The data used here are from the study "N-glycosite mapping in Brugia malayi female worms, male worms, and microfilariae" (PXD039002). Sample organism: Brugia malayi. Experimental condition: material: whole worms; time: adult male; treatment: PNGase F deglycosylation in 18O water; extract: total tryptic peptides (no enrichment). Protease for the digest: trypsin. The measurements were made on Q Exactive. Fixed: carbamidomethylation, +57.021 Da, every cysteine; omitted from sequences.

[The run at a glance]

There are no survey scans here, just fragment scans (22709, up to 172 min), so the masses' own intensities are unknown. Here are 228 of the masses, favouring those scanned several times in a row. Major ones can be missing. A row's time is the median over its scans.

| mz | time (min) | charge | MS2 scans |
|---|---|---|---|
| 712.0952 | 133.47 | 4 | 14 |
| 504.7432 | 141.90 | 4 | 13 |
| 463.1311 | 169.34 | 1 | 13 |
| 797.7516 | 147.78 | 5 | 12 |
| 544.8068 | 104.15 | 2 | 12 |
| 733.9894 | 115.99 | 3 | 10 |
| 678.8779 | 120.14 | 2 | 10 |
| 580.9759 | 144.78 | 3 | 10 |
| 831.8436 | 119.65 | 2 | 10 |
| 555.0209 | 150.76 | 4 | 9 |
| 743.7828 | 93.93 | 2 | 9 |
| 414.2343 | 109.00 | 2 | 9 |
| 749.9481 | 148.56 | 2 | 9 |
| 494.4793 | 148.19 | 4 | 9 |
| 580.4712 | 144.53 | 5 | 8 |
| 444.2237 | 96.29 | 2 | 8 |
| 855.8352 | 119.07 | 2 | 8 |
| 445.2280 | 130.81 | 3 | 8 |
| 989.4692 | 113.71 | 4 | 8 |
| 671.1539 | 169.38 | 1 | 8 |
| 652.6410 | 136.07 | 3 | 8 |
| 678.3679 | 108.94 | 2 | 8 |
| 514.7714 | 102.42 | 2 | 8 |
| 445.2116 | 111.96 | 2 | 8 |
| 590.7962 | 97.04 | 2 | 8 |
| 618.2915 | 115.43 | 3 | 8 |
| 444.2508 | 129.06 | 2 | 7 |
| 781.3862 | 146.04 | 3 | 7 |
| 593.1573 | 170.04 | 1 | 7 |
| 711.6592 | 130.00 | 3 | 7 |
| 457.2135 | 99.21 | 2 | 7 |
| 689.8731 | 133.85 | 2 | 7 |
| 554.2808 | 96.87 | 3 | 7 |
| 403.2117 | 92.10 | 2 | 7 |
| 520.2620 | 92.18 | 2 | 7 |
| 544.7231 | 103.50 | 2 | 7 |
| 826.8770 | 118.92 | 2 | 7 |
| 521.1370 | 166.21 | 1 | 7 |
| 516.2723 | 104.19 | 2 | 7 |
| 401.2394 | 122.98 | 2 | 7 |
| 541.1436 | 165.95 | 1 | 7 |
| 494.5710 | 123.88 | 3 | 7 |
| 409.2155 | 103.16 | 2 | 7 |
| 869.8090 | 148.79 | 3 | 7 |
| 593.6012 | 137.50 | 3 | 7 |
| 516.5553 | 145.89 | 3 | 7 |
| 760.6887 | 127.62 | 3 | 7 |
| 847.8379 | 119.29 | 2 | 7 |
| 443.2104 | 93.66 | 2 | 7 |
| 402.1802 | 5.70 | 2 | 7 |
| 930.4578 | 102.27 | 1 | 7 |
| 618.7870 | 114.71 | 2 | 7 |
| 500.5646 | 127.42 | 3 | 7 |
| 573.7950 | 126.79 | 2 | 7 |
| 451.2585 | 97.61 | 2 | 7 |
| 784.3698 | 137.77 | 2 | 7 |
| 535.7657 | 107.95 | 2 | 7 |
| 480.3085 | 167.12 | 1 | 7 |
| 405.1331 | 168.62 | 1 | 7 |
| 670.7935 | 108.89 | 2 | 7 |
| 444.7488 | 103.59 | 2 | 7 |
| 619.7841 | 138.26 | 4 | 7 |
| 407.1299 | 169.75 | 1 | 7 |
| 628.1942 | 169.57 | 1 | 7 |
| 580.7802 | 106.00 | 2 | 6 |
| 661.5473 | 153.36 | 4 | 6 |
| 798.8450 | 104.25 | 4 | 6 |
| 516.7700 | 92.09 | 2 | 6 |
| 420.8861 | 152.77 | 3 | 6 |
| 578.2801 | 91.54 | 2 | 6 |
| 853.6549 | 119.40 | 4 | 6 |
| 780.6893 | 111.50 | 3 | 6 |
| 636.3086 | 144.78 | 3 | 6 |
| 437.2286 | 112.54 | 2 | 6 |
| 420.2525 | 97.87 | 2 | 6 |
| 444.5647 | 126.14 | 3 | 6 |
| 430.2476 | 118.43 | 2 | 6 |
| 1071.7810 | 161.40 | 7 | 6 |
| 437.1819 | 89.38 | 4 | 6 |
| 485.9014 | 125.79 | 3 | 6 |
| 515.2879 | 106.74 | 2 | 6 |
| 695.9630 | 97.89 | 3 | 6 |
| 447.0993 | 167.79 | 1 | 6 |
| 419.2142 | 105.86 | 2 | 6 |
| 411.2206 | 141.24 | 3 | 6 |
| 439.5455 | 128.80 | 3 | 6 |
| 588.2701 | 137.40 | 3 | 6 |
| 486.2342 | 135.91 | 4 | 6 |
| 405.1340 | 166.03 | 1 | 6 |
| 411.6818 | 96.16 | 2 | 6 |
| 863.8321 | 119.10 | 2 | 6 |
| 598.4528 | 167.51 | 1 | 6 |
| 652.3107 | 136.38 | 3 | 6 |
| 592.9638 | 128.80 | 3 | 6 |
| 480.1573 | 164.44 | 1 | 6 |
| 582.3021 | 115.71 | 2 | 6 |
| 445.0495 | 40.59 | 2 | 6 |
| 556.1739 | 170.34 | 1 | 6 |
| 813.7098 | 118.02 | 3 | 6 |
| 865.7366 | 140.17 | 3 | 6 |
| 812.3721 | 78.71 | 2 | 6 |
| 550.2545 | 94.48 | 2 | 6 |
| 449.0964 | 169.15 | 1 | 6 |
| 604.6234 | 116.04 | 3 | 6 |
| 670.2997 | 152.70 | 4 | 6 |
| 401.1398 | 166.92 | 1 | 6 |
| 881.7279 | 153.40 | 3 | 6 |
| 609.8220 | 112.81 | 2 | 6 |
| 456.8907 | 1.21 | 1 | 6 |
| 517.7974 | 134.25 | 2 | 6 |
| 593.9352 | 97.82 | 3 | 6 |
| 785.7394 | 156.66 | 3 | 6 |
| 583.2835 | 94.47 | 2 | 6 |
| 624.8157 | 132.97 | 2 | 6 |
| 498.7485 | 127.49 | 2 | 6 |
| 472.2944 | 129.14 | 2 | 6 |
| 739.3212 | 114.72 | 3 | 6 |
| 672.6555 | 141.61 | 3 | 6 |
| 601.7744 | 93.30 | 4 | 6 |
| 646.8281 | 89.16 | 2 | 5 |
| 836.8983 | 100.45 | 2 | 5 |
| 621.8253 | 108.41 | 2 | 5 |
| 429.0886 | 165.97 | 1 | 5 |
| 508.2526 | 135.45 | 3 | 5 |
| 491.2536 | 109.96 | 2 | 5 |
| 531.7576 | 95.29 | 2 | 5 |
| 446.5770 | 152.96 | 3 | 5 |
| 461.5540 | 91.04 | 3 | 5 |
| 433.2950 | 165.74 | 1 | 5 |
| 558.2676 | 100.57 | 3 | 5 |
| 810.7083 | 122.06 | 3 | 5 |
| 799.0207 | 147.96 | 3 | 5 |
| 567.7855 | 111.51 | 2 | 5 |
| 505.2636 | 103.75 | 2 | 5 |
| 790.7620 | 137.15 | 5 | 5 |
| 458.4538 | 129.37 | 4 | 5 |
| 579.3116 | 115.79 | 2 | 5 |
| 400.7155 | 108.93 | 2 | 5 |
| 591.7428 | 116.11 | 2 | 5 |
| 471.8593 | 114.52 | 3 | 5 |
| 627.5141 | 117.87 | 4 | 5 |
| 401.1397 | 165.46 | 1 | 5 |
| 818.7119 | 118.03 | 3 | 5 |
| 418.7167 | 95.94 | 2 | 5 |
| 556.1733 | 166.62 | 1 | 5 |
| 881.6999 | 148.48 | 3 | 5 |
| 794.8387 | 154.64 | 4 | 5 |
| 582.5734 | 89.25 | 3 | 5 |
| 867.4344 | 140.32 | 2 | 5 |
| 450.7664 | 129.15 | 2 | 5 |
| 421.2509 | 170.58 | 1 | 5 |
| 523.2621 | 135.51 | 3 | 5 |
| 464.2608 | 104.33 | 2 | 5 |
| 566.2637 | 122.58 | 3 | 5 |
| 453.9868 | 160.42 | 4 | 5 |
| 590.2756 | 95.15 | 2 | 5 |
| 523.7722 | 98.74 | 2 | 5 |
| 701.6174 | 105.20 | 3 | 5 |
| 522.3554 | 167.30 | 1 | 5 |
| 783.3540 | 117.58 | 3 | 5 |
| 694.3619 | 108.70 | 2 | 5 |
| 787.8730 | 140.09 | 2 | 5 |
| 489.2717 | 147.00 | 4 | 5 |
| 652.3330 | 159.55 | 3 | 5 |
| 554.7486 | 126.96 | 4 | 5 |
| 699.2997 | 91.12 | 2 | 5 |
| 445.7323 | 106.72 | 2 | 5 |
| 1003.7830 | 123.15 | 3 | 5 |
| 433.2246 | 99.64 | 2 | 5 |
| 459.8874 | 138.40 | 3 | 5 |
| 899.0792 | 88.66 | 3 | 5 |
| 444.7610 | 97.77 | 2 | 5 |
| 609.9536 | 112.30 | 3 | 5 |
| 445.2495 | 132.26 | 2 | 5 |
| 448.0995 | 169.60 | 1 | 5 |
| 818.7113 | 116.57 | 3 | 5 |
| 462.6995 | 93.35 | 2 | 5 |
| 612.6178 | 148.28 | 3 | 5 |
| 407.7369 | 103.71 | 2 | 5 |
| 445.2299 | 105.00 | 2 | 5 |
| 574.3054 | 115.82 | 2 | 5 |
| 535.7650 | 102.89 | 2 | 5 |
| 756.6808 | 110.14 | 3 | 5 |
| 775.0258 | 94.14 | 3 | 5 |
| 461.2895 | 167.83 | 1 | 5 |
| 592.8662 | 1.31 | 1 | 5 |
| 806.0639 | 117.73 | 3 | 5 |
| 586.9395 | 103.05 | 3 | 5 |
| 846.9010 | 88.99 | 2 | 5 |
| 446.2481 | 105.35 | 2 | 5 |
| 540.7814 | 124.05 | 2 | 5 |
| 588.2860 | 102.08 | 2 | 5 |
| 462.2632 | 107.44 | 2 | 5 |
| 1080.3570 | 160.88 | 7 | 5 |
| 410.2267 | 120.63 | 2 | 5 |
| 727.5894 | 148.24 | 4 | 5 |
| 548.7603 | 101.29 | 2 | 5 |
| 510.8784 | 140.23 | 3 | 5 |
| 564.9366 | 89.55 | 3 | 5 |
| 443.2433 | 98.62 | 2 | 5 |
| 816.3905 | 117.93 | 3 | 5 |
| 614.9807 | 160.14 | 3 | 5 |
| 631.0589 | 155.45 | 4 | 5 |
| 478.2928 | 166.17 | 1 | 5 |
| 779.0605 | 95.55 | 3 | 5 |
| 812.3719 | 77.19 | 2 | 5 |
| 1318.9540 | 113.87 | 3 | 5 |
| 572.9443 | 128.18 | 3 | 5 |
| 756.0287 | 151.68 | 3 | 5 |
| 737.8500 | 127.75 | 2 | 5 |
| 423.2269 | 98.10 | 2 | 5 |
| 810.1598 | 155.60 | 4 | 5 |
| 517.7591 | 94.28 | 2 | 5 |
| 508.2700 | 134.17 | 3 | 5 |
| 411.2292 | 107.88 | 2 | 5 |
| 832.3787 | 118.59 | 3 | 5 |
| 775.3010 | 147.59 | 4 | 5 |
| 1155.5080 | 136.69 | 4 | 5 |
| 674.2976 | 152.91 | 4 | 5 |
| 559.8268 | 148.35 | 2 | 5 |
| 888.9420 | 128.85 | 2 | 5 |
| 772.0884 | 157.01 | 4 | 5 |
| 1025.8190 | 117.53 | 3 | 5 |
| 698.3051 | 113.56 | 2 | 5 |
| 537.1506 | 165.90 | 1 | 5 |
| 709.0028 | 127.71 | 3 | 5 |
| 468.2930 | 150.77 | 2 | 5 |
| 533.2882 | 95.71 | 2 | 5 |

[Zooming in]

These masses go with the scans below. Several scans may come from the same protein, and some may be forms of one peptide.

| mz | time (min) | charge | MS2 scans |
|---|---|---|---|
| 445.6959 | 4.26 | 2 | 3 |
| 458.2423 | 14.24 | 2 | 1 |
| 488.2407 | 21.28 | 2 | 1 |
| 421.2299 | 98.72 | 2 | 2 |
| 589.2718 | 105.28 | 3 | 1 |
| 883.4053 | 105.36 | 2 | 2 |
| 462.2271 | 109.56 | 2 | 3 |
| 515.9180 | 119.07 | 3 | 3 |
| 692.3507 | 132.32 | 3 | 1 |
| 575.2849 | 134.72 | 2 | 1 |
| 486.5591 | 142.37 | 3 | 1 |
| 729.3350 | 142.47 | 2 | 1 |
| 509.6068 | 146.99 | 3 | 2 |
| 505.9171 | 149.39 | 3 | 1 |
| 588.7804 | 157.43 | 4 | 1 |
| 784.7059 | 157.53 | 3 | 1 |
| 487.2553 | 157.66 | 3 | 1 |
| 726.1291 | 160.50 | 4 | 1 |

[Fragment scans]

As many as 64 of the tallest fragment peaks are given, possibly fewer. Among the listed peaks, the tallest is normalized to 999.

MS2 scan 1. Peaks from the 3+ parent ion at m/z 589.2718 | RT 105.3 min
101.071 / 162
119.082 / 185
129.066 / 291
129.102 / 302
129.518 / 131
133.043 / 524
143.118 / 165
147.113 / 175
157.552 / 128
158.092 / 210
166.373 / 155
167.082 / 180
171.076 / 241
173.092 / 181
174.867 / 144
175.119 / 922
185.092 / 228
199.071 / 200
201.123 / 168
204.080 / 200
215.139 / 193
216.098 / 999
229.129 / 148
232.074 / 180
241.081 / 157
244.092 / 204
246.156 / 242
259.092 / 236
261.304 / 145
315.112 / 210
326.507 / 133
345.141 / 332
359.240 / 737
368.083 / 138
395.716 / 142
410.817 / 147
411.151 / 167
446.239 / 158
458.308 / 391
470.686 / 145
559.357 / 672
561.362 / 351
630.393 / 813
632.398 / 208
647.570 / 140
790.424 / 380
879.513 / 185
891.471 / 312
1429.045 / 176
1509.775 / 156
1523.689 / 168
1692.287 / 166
Best match: TNEEAGDGTTCATVLAR (high)
Annotated peaks: int(AG-CO) at 101.071, int(AG) at 129.066, imm C(cam) at 133.043, y1-NH3 at 158.092, int(AT) at 173.092, y1 at 175.119, b2-NH3 at 199.071, int(TV) at 201.123, int(CA-CO) at 204.080, b2 at 216.098, y2-NH3 at 229.129, int(CA) at 232.074, int(EE-H2O) at 241.081, int(NE) at 244.092, y2 at 246.156, int(EE) at 259.092, b3 at 345.141, y3 at 359.240, y7++ at 395.716, y8++ at 446.239, y4 at 458.308, y5 at 559.357, y6 at 630.393, y7 at 790.424, y8 at 891.471

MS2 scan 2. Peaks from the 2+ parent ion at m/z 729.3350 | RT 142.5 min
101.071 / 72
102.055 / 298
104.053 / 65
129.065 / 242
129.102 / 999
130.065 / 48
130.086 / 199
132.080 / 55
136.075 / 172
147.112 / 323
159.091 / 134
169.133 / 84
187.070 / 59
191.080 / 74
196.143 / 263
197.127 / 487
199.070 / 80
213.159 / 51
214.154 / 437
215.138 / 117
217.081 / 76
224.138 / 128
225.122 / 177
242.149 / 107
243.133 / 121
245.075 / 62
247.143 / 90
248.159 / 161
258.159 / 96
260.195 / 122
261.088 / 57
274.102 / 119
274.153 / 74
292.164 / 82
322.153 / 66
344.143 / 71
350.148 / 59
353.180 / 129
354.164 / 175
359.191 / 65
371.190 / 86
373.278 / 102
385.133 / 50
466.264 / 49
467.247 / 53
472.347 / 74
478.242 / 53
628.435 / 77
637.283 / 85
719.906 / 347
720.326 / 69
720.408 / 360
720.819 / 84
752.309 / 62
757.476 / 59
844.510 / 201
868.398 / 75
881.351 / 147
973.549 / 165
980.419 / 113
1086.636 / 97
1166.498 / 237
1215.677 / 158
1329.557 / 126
Best match: KYWVEDMEETK (high)
Annotated peaks: imm E at 102.055, imm M at 104.053, y1-H2O at 129.102, y1-NH3 at 130.086, imm Y at 136.075, y1 at 147.112, imm W at 159.091, y2 at 248.159, b2-H2O at 274.153, b2 at 292.164, int(VED) at 344.143, y3-H2O at 359.191, b3 at 478.242, y5 at 637.283, precursor-H2O++ at 720.326, precursor-NH3++ at 720.819, y6 at 752.309, y7 at 881.351, y8 at 980.419, y9 at 1166.498, y10 at 1329.557
Probable co-eluting peptide: QIELESEGVVLLK (2+, m/z 728.92): b2 at 242.149, y2 at 260.195, b3 at 371.190, y3 at 373.278, y4 at 472.347, y6 at 628.435, y7 at 757.476, y8 at 844.510, y9 at 973.549, y10 at 1086.636, y11 at 1215.677

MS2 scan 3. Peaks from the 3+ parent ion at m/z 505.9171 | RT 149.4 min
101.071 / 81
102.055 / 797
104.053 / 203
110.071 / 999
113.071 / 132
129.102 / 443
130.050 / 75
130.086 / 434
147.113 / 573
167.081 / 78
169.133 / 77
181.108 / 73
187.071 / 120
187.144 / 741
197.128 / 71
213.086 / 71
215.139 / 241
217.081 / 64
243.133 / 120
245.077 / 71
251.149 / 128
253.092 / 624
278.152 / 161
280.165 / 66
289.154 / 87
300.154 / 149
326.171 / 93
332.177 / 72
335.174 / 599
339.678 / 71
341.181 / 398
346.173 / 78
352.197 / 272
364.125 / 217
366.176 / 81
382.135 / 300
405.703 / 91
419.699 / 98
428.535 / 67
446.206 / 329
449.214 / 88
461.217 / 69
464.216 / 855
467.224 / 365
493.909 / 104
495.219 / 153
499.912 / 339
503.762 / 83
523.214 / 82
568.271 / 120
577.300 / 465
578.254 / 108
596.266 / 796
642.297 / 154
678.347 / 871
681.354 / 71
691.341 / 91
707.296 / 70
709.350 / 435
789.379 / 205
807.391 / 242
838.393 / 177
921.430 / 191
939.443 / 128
Best match: TLHDELETIEGMK (high)
Annotated peaks: imm E at 102.055, imm M at 104.053, imm H at 110.071, y1-H2O at 129.102, y1-NH3 at 130.086, y1 at 147.113, int(EG) at 187.071, a2 at 187.144, b2-H2O at 197.128, b2 at 215.139, int(DE-CO) at 217.081, int(EL) at 243.133, int(DE) at 245.077, int(LH) at 251.149, int(HD) at 253.092, y2 at 278.152, y5++ at 289.154, int(IEG) at 300.154, y3 at 335.174, y6++ at 339.678, b6-H2O++ at 346.173, b3 at 352.197, int(HDE-H2O) at 364.125, int(LHD) at 366.176, int(HDE) at 382.135, b7++ at 419.699, y4-H2O at 446.206, b4-H2O at 449.214, b8-H2O++ at 461.217, y4 at 464.216, b4 at 467.224, int(LHDE) at 495.219, precursor-H2O+++ at 499.912, a5 at 568.271, y5 at 577.300, b5-H2O at 578.254, b5 at 596.266, y11-H2O++ at 642.297, y6 at 678.347, a6 at 681.354, b6-H2O at 691.341, b6 at 709.350, y7-H2O at 789.379, y7 at 807.391, b7 at 838.393, b8-H2O at 921.430, b8 at 939.443

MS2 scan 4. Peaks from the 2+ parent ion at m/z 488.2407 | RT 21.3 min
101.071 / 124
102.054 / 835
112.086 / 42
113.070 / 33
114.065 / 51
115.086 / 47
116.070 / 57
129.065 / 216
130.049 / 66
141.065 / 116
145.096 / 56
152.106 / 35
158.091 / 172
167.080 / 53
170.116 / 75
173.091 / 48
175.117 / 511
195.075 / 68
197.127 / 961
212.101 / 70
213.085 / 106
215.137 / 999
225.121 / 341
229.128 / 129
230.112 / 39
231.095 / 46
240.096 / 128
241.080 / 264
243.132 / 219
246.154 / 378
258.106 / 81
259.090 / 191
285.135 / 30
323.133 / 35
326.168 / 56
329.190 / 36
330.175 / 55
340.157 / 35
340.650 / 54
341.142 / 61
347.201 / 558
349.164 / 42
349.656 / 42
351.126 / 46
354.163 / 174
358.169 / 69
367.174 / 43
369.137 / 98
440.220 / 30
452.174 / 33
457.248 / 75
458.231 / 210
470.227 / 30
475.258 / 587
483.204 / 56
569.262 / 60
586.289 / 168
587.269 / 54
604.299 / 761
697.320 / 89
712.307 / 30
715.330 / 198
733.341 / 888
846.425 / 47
Best match: ELEEQTAR (high)
Annotated peaks: imm Q at 101.071, a1 at 102.054, imm R-NH3 at 112.086, int(TA-CO) at 145.096, y1-NH3 at 158.091, int(TA) at 173.091, y1 at 175.117, int(QT-H2O) at 212.101, a2 at 215.137, b2-H2O at 225.121, y2-NH3 at 229.128, int(QT) at 230.112, int(EE-CO) at 231.095, int(EQ-H2O) at 240.096, int(EE-H2O) at 241.080, b2 at 243.132, y2 at 246.154, int(EQ) at 258.106, int(EE) at 259.090, y3-H2O at 329.190, y3-NH3 at 330.175, y3 at 347.201, b3-H2O at 354.163, y6-H2O++ at 358.169, y6++ at 367.174, y4-H2O at 457.248, y4-NH3 at 458.231, y4 at 475.258, b4-H2O at 483.204, y5-H2O at 586.289, y5-NH3 at 587.269, y5 at 604.299, b6-H2O at 712.307, y6-H2O at 715.330, y6 at 733.341, y7 at 846.425

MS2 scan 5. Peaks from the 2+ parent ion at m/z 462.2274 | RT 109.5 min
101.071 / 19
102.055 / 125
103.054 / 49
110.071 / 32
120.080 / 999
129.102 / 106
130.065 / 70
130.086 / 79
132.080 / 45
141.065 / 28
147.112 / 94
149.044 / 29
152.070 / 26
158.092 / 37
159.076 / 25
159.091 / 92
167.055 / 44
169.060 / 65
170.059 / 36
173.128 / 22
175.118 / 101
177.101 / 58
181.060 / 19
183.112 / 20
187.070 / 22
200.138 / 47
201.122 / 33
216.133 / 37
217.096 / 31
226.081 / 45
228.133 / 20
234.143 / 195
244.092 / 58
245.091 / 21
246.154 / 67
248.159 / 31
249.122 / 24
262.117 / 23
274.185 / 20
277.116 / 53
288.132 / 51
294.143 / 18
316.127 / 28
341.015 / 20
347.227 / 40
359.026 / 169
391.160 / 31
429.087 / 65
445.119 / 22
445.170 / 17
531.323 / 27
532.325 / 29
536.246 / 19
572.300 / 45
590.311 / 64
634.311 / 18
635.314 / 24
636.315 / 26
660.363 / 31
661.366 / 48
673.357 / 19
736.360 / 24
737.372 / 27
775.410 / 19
Best match: EGFENISK (high)
Annotated peaks: a1 at 102.055, imm F at 120.080, y1-H2O at 129.102, y1-NH3 at 130.086, y1 at 147.112, a2 at 159.076, b2-H2O at 169.060, int(IS-CO) at 173.128, int(IS-H2O) at 183.112, b2 at 187.070, int(NI-CO) at 200.138, int(IS) at 201.122, y2-H2O at 216.133, int(EN-H2O) at 226.081, int(NI) at 228.133, y2 at 234.143, int(EN) at 244.092, int(FE-CO) at 249.122, int(FE) at 277.116, b3-H2O at 316.127, y3 at 347.227, int(FEN) at 391.160, b4-H2O at 445.170, y5-H2O at 572.300, y5 at 590.311, y6 at 737.372

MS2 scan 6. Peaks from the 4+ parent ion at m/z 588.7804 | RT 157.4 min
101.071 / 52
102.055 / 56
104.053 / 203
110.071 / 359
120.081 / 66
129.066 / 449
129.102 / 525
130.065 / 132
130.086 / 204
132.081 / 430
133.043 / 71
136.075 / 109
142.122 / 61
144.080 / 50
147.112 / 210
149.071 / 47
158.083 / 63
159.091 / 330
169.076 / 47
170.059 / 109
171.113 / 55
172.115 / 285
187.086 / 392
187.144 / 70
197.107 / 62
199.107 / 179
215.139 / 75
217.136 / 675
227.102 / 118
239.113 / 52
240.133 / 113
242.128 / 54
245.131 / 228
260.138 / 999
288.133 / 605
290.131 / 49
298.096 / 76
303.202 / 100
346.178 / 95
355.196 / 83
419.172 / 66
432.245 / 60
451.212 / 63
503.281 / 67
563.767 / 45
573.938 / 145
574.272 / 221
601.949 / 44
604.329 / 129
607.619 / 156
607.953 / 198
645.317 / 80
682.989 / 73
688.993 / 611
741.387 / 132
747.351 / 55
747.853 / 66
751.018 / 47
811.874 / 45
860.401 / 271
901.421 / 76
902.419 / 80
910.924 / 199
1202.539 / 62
Best match: TWMITPEKYDSVCHTAEGVK (high)
Annotated peaks: imm E at 102.055, imm M at 104.053, imm H at 110.071, y1-H2O at 129.102, y1-NH3 at 130.086, imm C(cam) at 133.043, imm Y at 136.075, y1 at 147.112, imm W at 159.091, int(TP-CO) at 171.113, int(IT-CO) at 187.144, int(TP) at 199.107, int(IT) at 215.139, int(MI-CO) at 217.136, int(PE) at 227.102, int(HT) at 239.113, int(MI) at 245.131, a2 at 260.138, b2 at 288.133, int(CH) at 298.096, y3 at 303.202, int(MIT) at 346.178, int(PEK) at 355.196, b3 at 419.172, y4 at 432.245, y8++ at 451.212, y5 at 503.281, y15+++ at 573.938, y15+++ isotope at 574.272, y6 at 604.329, y16+++ at 607.619, y16+++ isotope at 607.953, y17+++ at 645.317, y18+++ at 688.993, y7 at 741.387, y13++ at 747.351, y13++ isotope at 747.853, y19+++ at 751.018, y14++ at 811.874, y15++ at 860.401, y8 at 901.421, y16-NH3++ at 902.419, y16++ at 910.924, y11 at 1202.539

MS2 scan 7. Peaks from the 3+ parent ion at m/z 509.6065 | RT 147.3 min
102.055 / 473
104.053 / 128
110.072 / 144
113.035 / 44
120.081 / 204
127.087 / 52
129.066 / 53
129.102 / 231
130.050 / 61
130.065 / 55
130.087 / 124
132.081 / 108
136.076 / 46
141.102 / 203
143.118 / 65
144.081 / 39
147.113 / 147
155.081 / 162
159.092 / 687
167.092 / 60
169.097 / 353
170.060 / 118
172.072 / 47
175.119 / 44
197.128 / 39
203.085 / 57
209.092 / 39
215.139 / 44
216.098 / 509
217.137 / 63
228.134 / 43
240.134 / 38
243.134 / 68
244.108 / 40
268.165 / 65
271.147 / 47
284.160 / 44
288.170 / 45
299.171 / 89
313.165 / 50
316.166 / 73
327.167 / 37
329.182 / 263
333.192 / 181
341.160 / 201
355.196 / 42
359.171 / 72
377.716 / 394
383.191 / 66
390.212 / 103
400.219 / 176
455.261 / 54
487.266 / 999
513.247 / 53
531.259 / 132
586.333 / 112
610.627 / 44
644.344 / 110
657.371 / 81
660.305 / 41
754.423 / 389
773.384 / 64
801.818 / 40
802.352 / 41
Best match: TNLAMLEPAVPGWK (high)
Annotated peaks: imm E at 102.055, imm M at 104.053, int(PG-CO) at 127.087, y1-H2O at 129.102, y1-NH3 at 130.087, int(PA-CO) at 141.102, y1 at 147.113, int(PG) at 155.081, imm W at 159.092, int(PA) at 169.097, int(VP) at 197.128, int(AM) at 203.085, int(LE-CO) at 215.139, b2 at 216.098, int(NL) at 228.134, int(LE) at 243.134, int(GW) at 244.108, int(PAV) at 268.165, int(NLA) at 299.171, y2-NH3 at 316.166, b3 at 329.182, y2 at 333.192, int(PGW) at 341.160, y7++ at 377.716, b4-NH3 at 383.191, y3 at 390.212, b4 at 400.219, y4 at 487.266, b5-H2O at 513.247, b5 at 531.259, y5 at 586.333, b6 at 644.344, y6 at 657.371, y7 at 754.423, b7 at 773.384

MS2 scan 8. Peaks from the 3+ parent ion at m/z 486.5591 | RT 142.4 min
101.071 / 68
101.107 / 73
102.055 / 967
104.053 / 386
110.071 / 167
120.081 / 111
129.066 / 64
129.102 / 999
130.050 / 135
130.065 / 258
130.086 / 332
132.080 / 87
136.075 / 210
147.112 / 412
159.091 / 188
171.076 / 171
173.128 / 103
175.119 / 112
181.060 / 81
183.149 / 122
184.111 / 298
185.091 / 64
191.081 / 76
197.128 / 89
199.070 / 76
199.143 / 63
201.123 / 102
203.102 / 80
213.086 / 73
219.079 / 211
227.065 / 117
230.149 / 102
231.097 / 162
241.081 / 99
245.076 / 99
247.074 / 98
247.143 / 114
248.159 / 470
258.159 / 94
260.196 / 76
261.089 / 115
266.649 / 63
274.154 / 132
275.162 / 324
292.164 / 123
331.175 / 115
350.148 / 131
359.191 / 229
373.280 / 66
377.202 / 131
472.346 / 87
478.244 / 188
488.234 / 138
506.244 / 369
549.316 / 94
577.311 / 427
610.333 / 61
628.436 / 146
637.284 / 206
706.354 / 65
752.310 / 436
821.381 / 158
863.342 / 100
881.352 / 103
The same neutral mass as scan 2, in a different charge state and at about the same time. Recurring here: scan 2's b2, b3, y1, y2, y5, y6 and y7.
Best match: KYWVEDMEETK (high)
Annotated peaks: a1 at 101.107, imm E at 102.055, imm M at 104.053, y1-H2O at 129.102, y1-NH3 at 130.086, imm Y at 136.075, y1 at 147.112, imm W at 159.091, int(ET-CO) at 203.102, int(ET-H2O) at 213.086, int(DM-CO) at 219.079, int(ED-H2O) at 227.065, y2-H2O at 230.149, int(ET) at 231.097, int(ED) at 245.076, int(DM) at 247.074, y2 at 248.159, int(ME) at 261.089, b2-H2O at 274.154, b2 at 292.164, int(YW) at 350.148, y3-H2O at 359.191, y3 at 377.202, b3 at 478.244, y4-H2O at 488.234, y4 at 506.244, a4 at 549.316, b4 at 577.311, y5 at 637.284, b5 at 706.354, y6 at 752.310, b6 at 821.381, y7-H2O at 863.342, y7 at 881.352

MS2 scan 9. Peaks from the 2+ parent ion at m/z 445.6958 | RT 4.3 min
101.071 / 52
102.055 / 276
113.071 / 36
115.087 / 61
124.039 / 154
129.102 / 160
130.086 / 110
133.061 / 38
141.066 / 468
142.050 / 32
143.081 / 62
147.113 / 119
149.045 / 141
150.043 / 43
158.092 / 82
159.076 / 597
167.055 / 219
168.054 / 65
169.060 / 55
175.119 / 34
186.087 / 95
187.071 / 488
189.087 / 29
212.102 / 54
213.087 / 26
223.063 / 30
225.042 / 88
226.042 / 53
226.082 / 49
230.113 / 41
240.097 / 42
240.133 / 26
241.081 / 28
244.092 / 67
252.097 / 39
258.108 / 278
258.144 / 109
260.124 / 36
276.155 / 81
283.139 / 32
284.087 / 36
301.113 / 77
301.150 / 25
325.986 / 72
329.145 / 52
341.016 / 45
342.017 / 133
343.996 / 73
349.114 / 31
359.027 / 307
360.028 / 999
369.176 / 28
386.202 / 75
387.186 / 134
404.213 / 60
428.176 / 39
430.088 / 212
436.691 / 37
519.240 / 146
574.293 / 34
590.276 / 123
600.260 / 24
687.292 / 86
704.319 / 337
Best match: GENADQEK (high)
Annotated peaks: imm Q at 101.071, imm E at 102.055, y1-H2O at 129.102, y1-NH3 at 130.086, y1 at 147.113, a2 at 159.076, b2-H2O at 169.060, b2 at 187.071, y2-H2O at 258.144, y4++ at 260.124, y2 at 276.155, b3-NH3 at 284.087, b3 at 301.113, y3-H2O at 386.202, y3-NH3 at 387.186, y3 at 404.213, precursor-H2O++ at 436.691, y4 at 519.240, y5 at 590.276, y6-NH3 at 687.292, y6 at 704.319

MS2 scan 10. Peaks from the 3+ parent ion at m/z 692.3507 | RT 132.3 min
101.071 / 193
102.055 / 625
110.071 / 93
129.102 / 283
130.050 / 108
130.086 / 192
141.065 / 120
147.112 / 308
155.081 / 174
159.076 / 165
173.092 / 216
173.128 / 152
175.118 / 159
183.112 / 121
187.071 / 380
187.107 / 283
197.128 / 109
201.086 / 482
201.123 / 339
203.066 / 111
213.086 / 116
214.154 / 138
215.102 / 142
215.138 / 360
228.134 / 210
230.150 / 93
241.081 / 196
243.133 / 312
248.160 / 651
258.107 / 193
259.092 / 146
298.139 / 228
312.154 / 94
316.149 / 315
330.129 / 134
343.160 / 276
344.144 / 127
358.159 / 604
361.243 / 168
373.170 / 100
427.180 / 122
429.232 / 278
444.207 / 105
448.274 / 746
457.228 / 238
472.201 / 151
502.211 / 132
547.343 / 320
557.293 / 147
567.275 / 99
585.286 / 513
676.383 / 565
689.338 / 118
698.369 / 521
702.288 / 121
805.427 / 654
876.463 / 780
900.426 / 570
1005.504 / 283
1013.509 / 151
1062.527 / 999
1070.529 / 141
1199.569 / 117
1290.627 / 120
Best match: IEDVQISDLGEAEEVSITK (high)
Annotated peaks: imm Q at 101.071, imm E at 102.055, y1-H2O at 129.102, y1-NH3 at 130.086, y1 at 147.112, int(GE-CO) at 159.076, int(EA-CO) at 173.092, int(IS-CO) at 173.128, int(IS-H2O) at 183.112, int(GE) at 187.071, int(VS) at 187.107, int(EA) at 201.086, int(IS) at 201.123, int(SD) at 203.066, int(DV) at 215.102, a2 at 215.138, int(VQ) at 228.134, y2-H2O at 230.150, int(EE-H2O) at 241.081, b2 at 243.133, y2 at 248.160, int(GEA) at 258.107, int(EE) at 259.092, int(ISD-H2O) at 298.139, int(ISD) at 316.149, int(EAE) at 330.129, int(DVQ) at 343.160, int(EDV) at 344.144, b3 at 358.159, y3 at 361.243, int(SDLG) at 373.170, a4 at 429.232, int(QISD) at 444.207, y4 at 448.274, b4 at 457.228, int(EDVQ) at 472.201, y5 at 547.343, a5 at 557.293, b5-H2O at 567.275, b5 at 585.286, y6 at 676.383, y13++ at 689.338, b6 at 698.369, y7 at 805.427, y8 at 876.463, b8 at 900.426, y9 at 1005.504, b9 at 1013.509, y10 at 1062.527, b10 at 1070.529, b11 at 1199.569, y12 at 1290.627

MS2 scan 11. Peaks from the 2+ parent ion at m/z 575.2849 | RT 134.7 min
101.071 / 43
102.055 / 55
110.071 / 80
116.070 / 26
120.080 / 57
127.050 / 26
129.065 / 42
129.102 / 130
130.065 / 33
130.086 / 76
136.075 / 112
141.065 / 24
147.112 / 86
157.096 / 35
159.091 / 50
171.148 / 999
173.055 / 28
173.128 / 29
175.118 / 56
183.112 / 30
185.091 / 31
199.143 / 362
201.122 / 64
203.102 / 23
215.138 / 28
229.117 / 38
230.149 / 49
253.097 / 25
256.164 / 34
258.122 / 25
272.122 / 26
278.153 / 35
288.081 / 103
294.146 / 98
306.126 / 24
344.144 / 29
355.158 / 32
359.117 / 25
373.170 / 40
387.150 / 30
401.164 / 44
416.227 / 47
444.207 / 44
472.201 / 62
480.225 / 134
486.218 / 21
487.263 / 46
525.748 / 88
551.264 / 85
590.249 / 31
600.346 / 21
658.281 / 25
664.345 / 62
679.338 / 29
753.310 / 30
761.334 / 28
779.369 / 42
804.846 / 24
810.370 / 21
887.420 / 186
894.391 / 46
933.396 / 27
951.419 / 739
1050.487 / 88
Best match: VVGDDIAWM[Oxidation]K (high)
Annotated peaks: y1-H2O at 129.102, y1-NH3 at 130.086, y1 at 147.112, int(VG) at 157.096, imm W at 159.091, a2 at 171.148, int(GD) at 173.055, b2 at 199.143, int(DI-CO) at 201.122, int(DI) at 229.117, y2-CH4SO at 230.149, b3 at 256.164, int(AW) at 258.122, int(VGD) at 272.122, int(GDD) at 288.081, y2 at 294.146, int(DDI) at 344.144, int(VGDD) at 387.150, int(GDDI) at 401.164, y3-CH4SO at 416.227, y3 at 480.225, b5 at 486.218, y4-CH4SO at 487.263, y9++ at 525.748, y4 at 551.264, y5-CH4SO at 600.346, y5 at 664.345, y6 at 779.369, y8-CH4SO at 887.420, y7 at 894.391, y8 at 951.419, y9 at 1050.487

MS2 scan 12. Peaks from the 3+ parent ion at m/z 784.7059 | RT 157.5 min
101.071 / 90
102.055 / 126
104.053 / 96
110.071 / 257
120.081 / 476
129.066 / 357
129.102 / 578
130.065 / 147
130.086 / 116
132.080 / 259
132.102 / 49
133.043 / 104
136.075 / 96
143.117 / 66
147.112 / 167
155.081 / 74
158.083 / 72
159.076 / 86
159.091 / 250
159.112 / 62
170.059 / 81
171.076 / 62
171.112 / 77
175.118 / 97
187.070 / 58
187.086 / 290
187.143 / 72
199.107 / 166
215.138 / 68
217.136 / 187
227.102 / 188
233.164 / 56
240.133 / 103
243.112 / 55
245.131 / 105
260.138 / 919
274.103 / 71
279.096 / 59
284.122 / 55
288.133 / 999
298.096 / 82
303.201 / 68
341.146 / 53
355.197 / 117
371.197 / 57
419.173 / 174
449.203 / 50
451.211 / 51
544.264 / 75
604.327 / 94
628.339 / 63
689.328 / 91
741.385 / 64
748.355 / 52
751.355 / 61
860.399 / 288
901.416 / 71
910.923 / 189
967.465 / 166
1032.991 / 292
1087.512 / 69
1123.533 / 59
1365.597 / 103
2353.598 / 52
Same neutral mass as scan 6, in a different charge state and at about the same time. Shared peaks include scan 6's y1, y3, y6, y7, y8, y8++, y15++ and y16++.
Best match: TWMITPEKYDSVCHTAEGVK (high)
Annotated peaks: imm E at 102.055, imm M at 104.053, imm H at 110.071, y1-H2O at 129.102, y1-NH3 at 130.086, imm C(cam) at 133.043, imm Y at 136.075, y1 at 147.112, int(EG-CO) at 159.076, imm W at 159.091, int(TP-CO) at 171.112, int(EG) at 187.070, int(IT-CO) at 187.143, int(TP) at 199.107, int(IT) at 215.138, int(MI-CO) at 217.136, int(PE) at 227.102, int(MI) at 245.131, a2 at 260.138, int(YD) at 279.096, b2 at 288.133, int(CH) at 298.096, y3 at 303.201, int(PEK) at 355.197, y7++ at 371.197, b3 at 419.173, y8++ at 451.211, y10++ at 544.264, y6 at 604.327, y7 at 741.385, y15++ at 860.399, y8 at 901.416, y16++ at 910.923, y17++ at 967.465, y18++ at 1032.991, y10 at 1087.512, y12 at 1365.597

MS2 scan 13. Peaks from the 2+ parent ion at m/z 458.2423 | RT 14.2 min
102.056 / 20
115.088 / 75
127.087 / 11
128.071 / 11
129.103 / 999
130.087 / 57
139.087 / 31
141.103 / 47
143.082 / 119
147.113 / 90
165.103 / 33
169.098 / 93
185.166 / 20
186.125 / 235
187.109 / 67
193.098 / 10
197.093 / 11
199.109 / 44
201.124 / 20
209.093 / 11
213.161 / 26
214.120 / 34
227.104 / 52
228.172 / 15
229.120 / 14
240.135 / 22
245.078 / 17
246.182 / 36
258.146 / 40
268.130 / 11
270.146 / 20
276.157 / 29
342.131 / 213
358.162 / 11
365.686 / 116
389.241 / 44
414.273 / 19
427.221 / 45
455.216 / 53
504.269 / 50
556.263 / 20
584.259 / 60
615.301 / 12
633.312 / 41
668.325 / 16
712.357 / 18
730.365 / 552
Best match: GKPEDLEK (high)
Annotated peaks: imm E at 102.056, y1-H2O at 129.103, y1-NH3 at 130.087, y1 at 147.113, b2-NH3 at 169.098, b2 at 186.125, y2-H2O at 258.146, y2 at 276.157, int(PED) at 342.131, int(EDL) at 358.162, y6++ at 365.686, y3 at 389.241, int(PEDL) at 455.216, y4 at 504.269, int(PEDLE) at 584.259, y5-H2O at 615.301, y5 at 633.312, y6-H2O at 712.357, y6 at 730.365

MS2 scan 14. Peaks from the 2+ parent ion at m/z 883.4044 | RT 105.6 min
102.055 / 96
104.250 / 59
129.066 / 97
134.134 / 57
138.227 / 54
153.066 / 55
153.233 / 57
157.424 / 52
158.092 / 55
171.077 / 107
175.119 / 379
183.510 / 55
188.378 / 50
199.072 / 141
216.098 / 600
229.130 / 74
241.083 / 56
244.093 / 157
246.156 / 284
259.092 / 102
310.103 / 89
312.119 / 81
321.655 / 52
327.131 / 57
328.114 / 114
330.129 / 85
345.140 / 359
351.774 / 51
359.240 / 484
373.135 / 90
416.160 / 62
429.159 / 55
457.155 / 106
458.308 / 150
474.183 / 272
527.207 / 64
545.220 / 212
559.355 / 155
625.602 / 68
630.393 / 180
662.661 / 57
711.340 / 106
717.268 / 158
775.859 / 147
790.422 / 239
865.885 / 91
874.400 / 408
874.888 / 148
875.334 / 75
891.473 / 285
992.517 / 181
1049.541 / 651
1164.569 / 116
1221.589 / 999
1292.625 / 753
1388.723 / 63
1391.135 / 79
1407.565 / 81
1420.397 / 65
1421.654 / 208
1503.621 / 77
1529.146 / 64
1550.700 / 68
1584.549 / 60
Same neutral mass as scan 1, at another charge and at about the same time. Recurring here: that scan's y1, y2, y3, y4, y5, y6, y7 and y8.
Best match: TNEEAGDGTTCATVLAR (high)
Annotated peaks: imm E at 102.055, int(AG) at 129.066, y1-NH3 at 158.092, y1 at 175.119, b2-NH3 at 199.072, b2 at 216.098, y2-NH3 at 229.130, int(EE-H2O) at 241.083, int(NE) at 244.093, y2 at 246.156, int(EE) at 259.092, int(EEA-H2O) at 312.119, b3-H2O at 327.131, b3-NH3 at 328.114, int(EEA) at 330.129, b3 at 345.140, y3 at 359.240, int(NEE) at 373.135, b4-NH3 at 457.155, y4 at 458.308, b4 at 474.183, b5-H2O at 527.207, b5 at 545.220, y5 at 559.355, y6 at 630.393, y14++ at 711.340, b7 at 717.268, y15++ at 775.859, y7 at 790.422, precursor-H2O++ at 874.400, precursor-NH3++ at 874.888, b9 at 875.334, y8 at 891.473, y9 at 992.517, y10 at 1049.541, y11 at 1164.569, y12 at 1221.589, y13 at 1292.625, b14 at 1407.565, b15-NH3 at 1503.621, y15 at 1550.700

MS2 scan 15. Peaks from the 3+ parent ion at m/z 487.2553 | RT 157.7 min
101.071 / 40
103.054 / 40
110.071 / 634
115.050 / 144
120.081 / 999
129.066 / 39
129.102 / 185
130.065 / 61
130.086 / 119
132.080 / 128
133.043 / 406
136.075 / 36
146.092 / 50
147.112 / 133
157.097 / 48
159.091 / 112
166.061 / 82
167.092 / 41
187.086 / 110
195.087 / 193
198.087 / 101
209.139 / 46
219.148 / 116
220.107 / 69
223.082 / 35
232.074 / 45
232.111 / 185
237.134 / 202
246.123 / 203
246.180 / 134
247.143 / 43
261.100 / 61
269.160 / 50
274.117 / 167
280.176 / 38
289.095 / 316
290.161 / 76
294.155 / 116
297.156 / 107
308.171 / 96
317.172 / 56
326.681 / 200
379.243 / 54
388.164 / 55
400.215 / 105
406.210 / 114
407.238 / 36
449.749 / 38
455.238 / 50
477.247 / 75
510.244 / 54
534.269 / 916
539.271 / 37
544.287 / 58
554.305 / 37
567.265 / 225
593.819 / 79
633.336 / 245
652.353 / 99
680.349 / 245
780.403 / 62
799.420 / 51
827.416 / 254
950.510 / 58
Best match: SWVHGIFVGACVK (high)
Annotated peaks: int(GA-CO) at 101.071, imm H at 110.071, imm F at 120.081, int(GA) at 129.066, y1-H2O at 129.102, y1-NH3 at 130.086, imm C(cam) at 133.043, y1 at 147.112, int(VG) at 157.097, imm W at 159.091, int(HG-CO) at 167.092, int(HG) at 195.087, int(VH-CO) at 209.139, int(FV-CO) at 219.148, int(AC) at 232.074, int(VH) at 237.134, a2 at 246.123, y2 at 246.180, int(FV) at 247.143, b2 at 274.117, int(GAC) at 289.095, int(VHG) at 294.155, int(HGI) at 308.171, y6++ at 317.172, int(VGAC) at 388.164, y3 at 406.210, int(VHGI) at 407.238, int(HGIF) at 455.238, y4 at 477.247, b4 at 510.244, y5 at 534.269, a5 at 539.271, y10++ at 544.287, b5 at 567.265, y11++ at 593.819, y6 at 633.336, a6 at 652.353, b6 at 680.349, y7 at 780.403, a7 at 799.420, b7 at 827.416, y9 at 950.510

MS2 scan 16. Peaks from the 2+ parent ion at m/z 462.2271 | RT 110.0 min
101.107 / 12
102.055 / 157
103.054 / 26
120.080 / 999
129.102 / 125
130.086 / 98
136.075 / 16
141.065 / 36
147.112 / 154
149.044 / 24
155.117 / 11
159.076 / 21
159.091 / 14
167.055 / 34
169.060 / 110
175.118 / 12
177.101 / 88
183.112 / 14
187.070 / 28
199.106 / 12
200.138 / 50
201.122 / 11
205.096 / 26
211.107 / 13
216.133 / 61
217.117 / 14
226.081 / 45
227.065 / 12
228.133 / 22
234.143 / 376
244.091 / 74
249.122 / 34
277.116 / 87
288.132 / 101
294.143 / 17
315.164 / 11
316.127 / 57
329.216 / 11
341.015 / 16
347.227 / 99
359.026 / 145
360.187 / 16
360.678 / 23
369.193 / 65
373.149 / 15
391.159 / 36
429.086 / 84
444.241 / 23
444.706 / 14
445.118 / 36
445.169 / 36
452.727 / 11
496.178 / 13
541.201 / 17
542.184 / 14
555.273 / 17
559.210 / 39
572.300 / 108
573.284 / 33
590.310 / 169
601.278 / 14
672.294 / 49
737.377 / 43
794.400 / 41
Same precursor as scan 5. The peaks in common include scan 5's b2, y1, y2, y3, y5 and y6.
Best match: EGFENISK (high)
Annotated peaks: imm K at 101.107, a1 at 102.055, imm F at 120.080, y1-H2O at 129.102, y1-NH3 at 130.086, y1 at 147.112, a2 at 159.076, b2-H2O at 169.060, int(GF-CO) at 177.101, int(IS-H2O) at 183.112, b2 at 187.070, int(NI-CO) at 200.138, int(IS) at 201.122, int(GF) at 205.096, y2-H2O at 216.133, y2-NH3 at 217.117, int(EN-H2O) at 226.081, int(NI) at 228.133, y2 at 234.143, int(EN) at 244.091, int(FE-CO) at 249.122, int(FE) at 277.116, int(NIS) at 315.164, b3-H2O at 316.127, y3-H2O at 329.216, y3 at 347.227, y6-H2O++ at 360.187, y6-NH3++ at 360.678, y6++ at 369.193, int(FEN-H2O) at 373.149, int(FEN) at 391.159, y4-NH3 at 444.241, b4-H2O at 445.169, b5-H2O at 559.210, y5-H2O at 572.300, y5-NH3 at 573.284, y5 at 590.310, b6-H2O at 672.294, y6 at 737.377, y7 at 794.400

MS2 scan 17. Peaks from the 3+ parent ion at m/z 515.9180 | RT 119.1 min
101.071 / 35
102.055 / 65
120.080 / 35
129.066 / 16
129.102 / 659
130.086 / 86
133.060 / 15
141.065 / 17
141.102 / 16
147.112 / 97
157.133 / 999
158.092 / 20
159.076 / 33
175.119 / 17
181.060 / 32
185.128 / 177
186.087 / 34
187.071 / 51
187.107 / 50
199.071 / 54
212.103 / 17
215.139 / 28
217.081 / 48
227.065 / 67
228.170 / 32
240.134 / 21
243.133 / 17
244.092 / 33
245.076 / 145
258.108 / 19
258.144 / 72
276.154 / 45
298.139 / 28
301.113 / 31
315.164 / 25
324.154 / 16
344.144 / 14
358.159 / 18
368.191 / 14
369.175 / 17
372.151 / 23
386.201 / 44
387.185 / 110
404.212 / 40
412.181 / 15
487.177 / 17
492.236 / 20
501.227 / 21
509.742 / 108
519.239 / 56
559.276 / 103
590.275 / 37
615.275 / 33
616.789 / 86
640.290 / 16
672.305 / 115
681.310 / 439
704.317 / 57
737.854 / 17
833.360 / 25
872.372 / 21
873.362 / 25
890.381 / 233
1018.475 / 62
Relative to scan 9, the neutral mass is about 655.36 Da heavier. Shared peaks include that scan's y1, y2, y3, y4, y5 and y6.
Best match: AIEDVKGENADQEK (high)
Annotated peaks: imm Q at 101.071, imm E at 102.055, y1-H2O at 129.102, y1-NH3 at 130.086, y1 at 147.112, a2 at 157.133, int(NA-CO) at 158.092, int(GE-CO) at 159.076, b2 at 185.128, int(NA) at 186.087, int(GE) at 187.071, int(IE-CO) at 215.139, int(ED-CO) at 217.081, int(ED-H2O) at 227.065, int(VK) at 228.170, int(IE) at 243.133, int(EN) at 244.092, int(ED) at 245.076, int(QE) at 258.108, y2-H2O at 258.144, y2 at 276.154, int(GEN) at 301.113, int(KGE) at 315.164, int(EDV) at 344.144, int(IED) at 358.159, int(GENA) at 372.151, y3-H2O at 386.201, y3-NH3 at 387.185, y3 at 404.212, y13+++ at 492.236, y4-H2O at 501.227, y9++ at 509.742, y4 at 519.239, y10++ at 559.276, y5 at 590.275, y11++ at 616.789, y12-H2O++ at 672.305, y12++ at 681.310, y6 at 704.317, y13++ at 737.854, y7 at 833.360, y8-H2O at 872.372, y8-NH3 at 873.362, y8 at 890.381, y9 at 1018.475

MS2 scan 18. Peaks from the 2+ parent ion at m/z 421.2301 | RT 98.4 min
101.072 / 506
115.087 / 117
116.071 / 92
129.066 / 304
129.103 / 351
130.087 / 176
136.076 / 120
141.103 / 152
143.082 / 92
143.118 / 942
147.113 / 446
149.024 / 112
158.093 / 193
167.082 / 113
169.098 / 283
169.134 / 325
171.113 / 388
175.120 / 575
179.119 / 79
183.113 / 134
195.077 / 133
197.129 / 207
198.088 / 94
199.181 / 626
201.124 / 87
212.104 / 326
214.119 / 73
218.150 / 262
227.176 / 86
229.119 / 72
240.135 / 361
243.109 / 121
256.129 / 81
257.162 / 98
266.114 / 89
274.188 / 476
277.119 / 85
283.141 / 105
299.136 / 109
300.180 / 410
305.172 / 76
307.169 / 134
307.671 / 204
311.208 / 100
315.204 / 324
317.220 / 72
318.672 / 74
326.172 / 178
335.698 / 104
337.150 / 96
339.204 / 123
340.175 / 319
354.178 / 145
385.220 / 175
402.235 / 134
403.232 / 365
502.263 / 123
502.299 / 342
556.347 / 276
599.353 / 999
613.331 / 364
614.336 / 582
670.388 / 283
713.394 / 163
Best match: GANPVEVR (high)
Annotated peaks: a2 at 101.072, b2 at 129.066, y1-NH3 at 158.093, y1 at 175.120, b3 at 243.109, y2-NH3 at 257.162, y2 at 274.188, int(ANP) at 283.141, y5++ at 300.180, int(PVE) at 326.172, y3-H2O at 385.220, y3 at 403.232, y4 at 502.299, y5 at 599.353, y6 at 713.394

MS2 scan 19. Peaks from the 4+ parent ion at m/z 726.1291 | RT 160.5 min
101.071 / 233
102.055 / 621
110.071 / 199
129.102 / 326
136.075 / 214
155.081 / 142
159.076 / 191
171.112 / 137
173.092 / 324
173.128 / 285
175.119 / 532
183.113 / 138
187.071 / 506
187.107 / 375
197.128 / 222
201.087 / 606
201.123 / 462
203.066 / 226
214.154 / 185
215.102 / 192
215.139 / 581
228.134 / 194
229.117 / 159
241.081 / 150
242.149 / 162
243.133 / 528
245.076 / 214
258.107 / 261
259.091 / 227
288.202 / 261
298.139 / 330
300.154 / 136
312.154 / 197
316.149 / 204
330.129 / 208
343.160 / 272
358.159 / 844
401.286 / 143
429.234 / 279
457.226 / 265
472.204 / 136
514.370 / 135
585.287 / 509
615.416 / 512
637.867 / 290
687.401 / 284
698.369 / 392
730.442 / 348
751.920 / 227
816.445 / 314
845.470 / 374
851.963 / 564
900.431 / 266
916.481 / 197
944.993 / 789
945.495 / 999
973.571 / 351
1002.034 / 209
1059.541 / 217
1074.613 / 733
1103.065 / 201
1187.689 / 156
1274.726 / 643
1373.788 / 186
Relative to scan 10, this peptide measures about 826.46 Da heavier. Recurring here: that scan's b2, b3, b4, b5, b6 and b8. Shifted by that mass: scan 10's y1 to 973.571 (y8 here), y2 to 1074.613 (y9 here), y3 to 1187.689 (y10 here), y4 to 1274.726 (y11 here), y5 to 1373.788 (y12 here).
Best match: IEDVQISDLGEAEEVSITKDDTLILR (high)
Annotated peaks: imm Q at 101.071, imm E at 102.055, int(GE-CO) at 159.076, int(LG) at 171.112, int(EA-CO) at 173.092, int(IS-CO) at 173.128, y1 at 175.119, int(IS-H2O) at 183.113, int(GE) at 187.071, int(VS) at 187.107, int(EA) at 201.087, int(IS) at 201.123, int(SD) at 203.066, int(QI-CO) at 214.154, int(DV) at 215.102, a2 at 215.139, int(VQ) at 228.134, int(DL) at 229.117, int(EE-H2O) at 241.081, int(QI) at 242.149, b2 at 243.133, int(ED) at 245.076, int(GEA) at 258.107, int(EE) at 259.091, y2 at 288.202, int(ISD-H2O) at 298.139, int(LGE) at 300.154, int(ISD) at 316.149, int(EAE) at 330.129, int(DVQ) at 343.160, b3 at 358.159, y3 at 401.286, a4 at 429.234, b4 at 457.226, int(EDVQ) at 472.204, y4 at 514.370, b5 at 585.287, y5 at 615.416, y11++ at 637.867, y12++ at 687.401, b6 at 698.369, y6 at 730.442, y13++ at 751.920, y14++ at 816.445, y7 at 845.470, y15++ at 851.963, b8 at 900.431, y16++ at 916.481, y17++ at 944.993, y17++ isotope at 945.495, y8 at 973.571, y9 at 1074.613, y10 at 1187.689, y11 at 1274.726, y12 at 1373.788

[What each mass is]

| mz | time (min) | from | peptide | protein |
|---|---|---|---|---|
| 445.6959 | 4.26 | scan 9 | GENADQEK | bma-hsp-60 |
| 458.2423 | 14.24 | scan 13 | GKPEDLEK | bma-hsp-60 |
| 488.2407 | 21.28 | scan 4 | ELEEQTAR | Bma-pck-1 |
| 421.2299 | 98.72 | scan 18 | GANPVEVR | bma-hsp-60 |
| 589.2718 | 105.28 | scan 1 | TNEEAGDGTTCATVLAR | bma-hsp-60 |
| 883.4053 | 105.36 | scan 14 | TNEEAGDGTTCATVLAR | bma-hsp-60 |
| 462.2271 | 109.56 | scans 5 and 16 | EGFENISK | bma-hsp-60 |
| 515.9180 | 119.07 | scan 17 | AIEDVKGENADQEK | bma-hsp-60 |
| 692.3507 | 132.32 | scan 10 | IEDVQISDLGEAEEVSITK | bma-hsp-60 |
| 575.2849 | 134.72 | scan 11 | VVGDDIAWM[Oxidation]K | Bma-pck-1 |
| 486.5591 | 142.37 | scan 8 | KYWVEDMEETK | Bma-pck-1 |
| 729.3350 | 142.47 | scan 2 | KYWVEDMEETK | Bma-pck-1 |
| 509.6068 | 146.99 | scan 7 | TNLAMLEPAVPGWK | Bma-pck-1 |
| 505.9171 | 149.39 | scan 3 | TLHDELETIEGMK | bma-hsp-60 |
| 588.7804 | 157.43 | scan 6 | TWMITPEKYDSVCHTAEGVK | Bma-pck-1 |
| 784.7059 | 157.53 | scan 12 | TWMITPEKYDSVCHTAEGVK | Bma-pck-1 |
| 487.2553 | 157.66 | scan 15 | SWVHGIFVGACVK | Bma-pck-1 |
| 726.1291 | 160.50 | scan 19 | IEDVQISDLGEAEEVSITKDDTLILR | bma-hsp-60 |

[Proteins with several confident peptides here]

- Scans 1, 3, 5, 9, 10, 13, 14, 16, 17, 18 and 19: 9 peptides of Heat shock protein 60 (bma-hsp-60, A0A0K0JMP9). These scans cover residues 103-119, 124-139, 204-216, 332-357, 360-367 and 448-461 of its 574 residues.
- Scans 2, 4, 6, 7, 8, 11, 12 and 15: 6 peptides of Phosphoenolpyruvate carboxykinase [GTP] (Bma-pck-1, A0A8L7TCE3). These scans cover residues 107-126, 309-322, 325-334, 468-480, 602-612 and 630-637 of its 642 residues.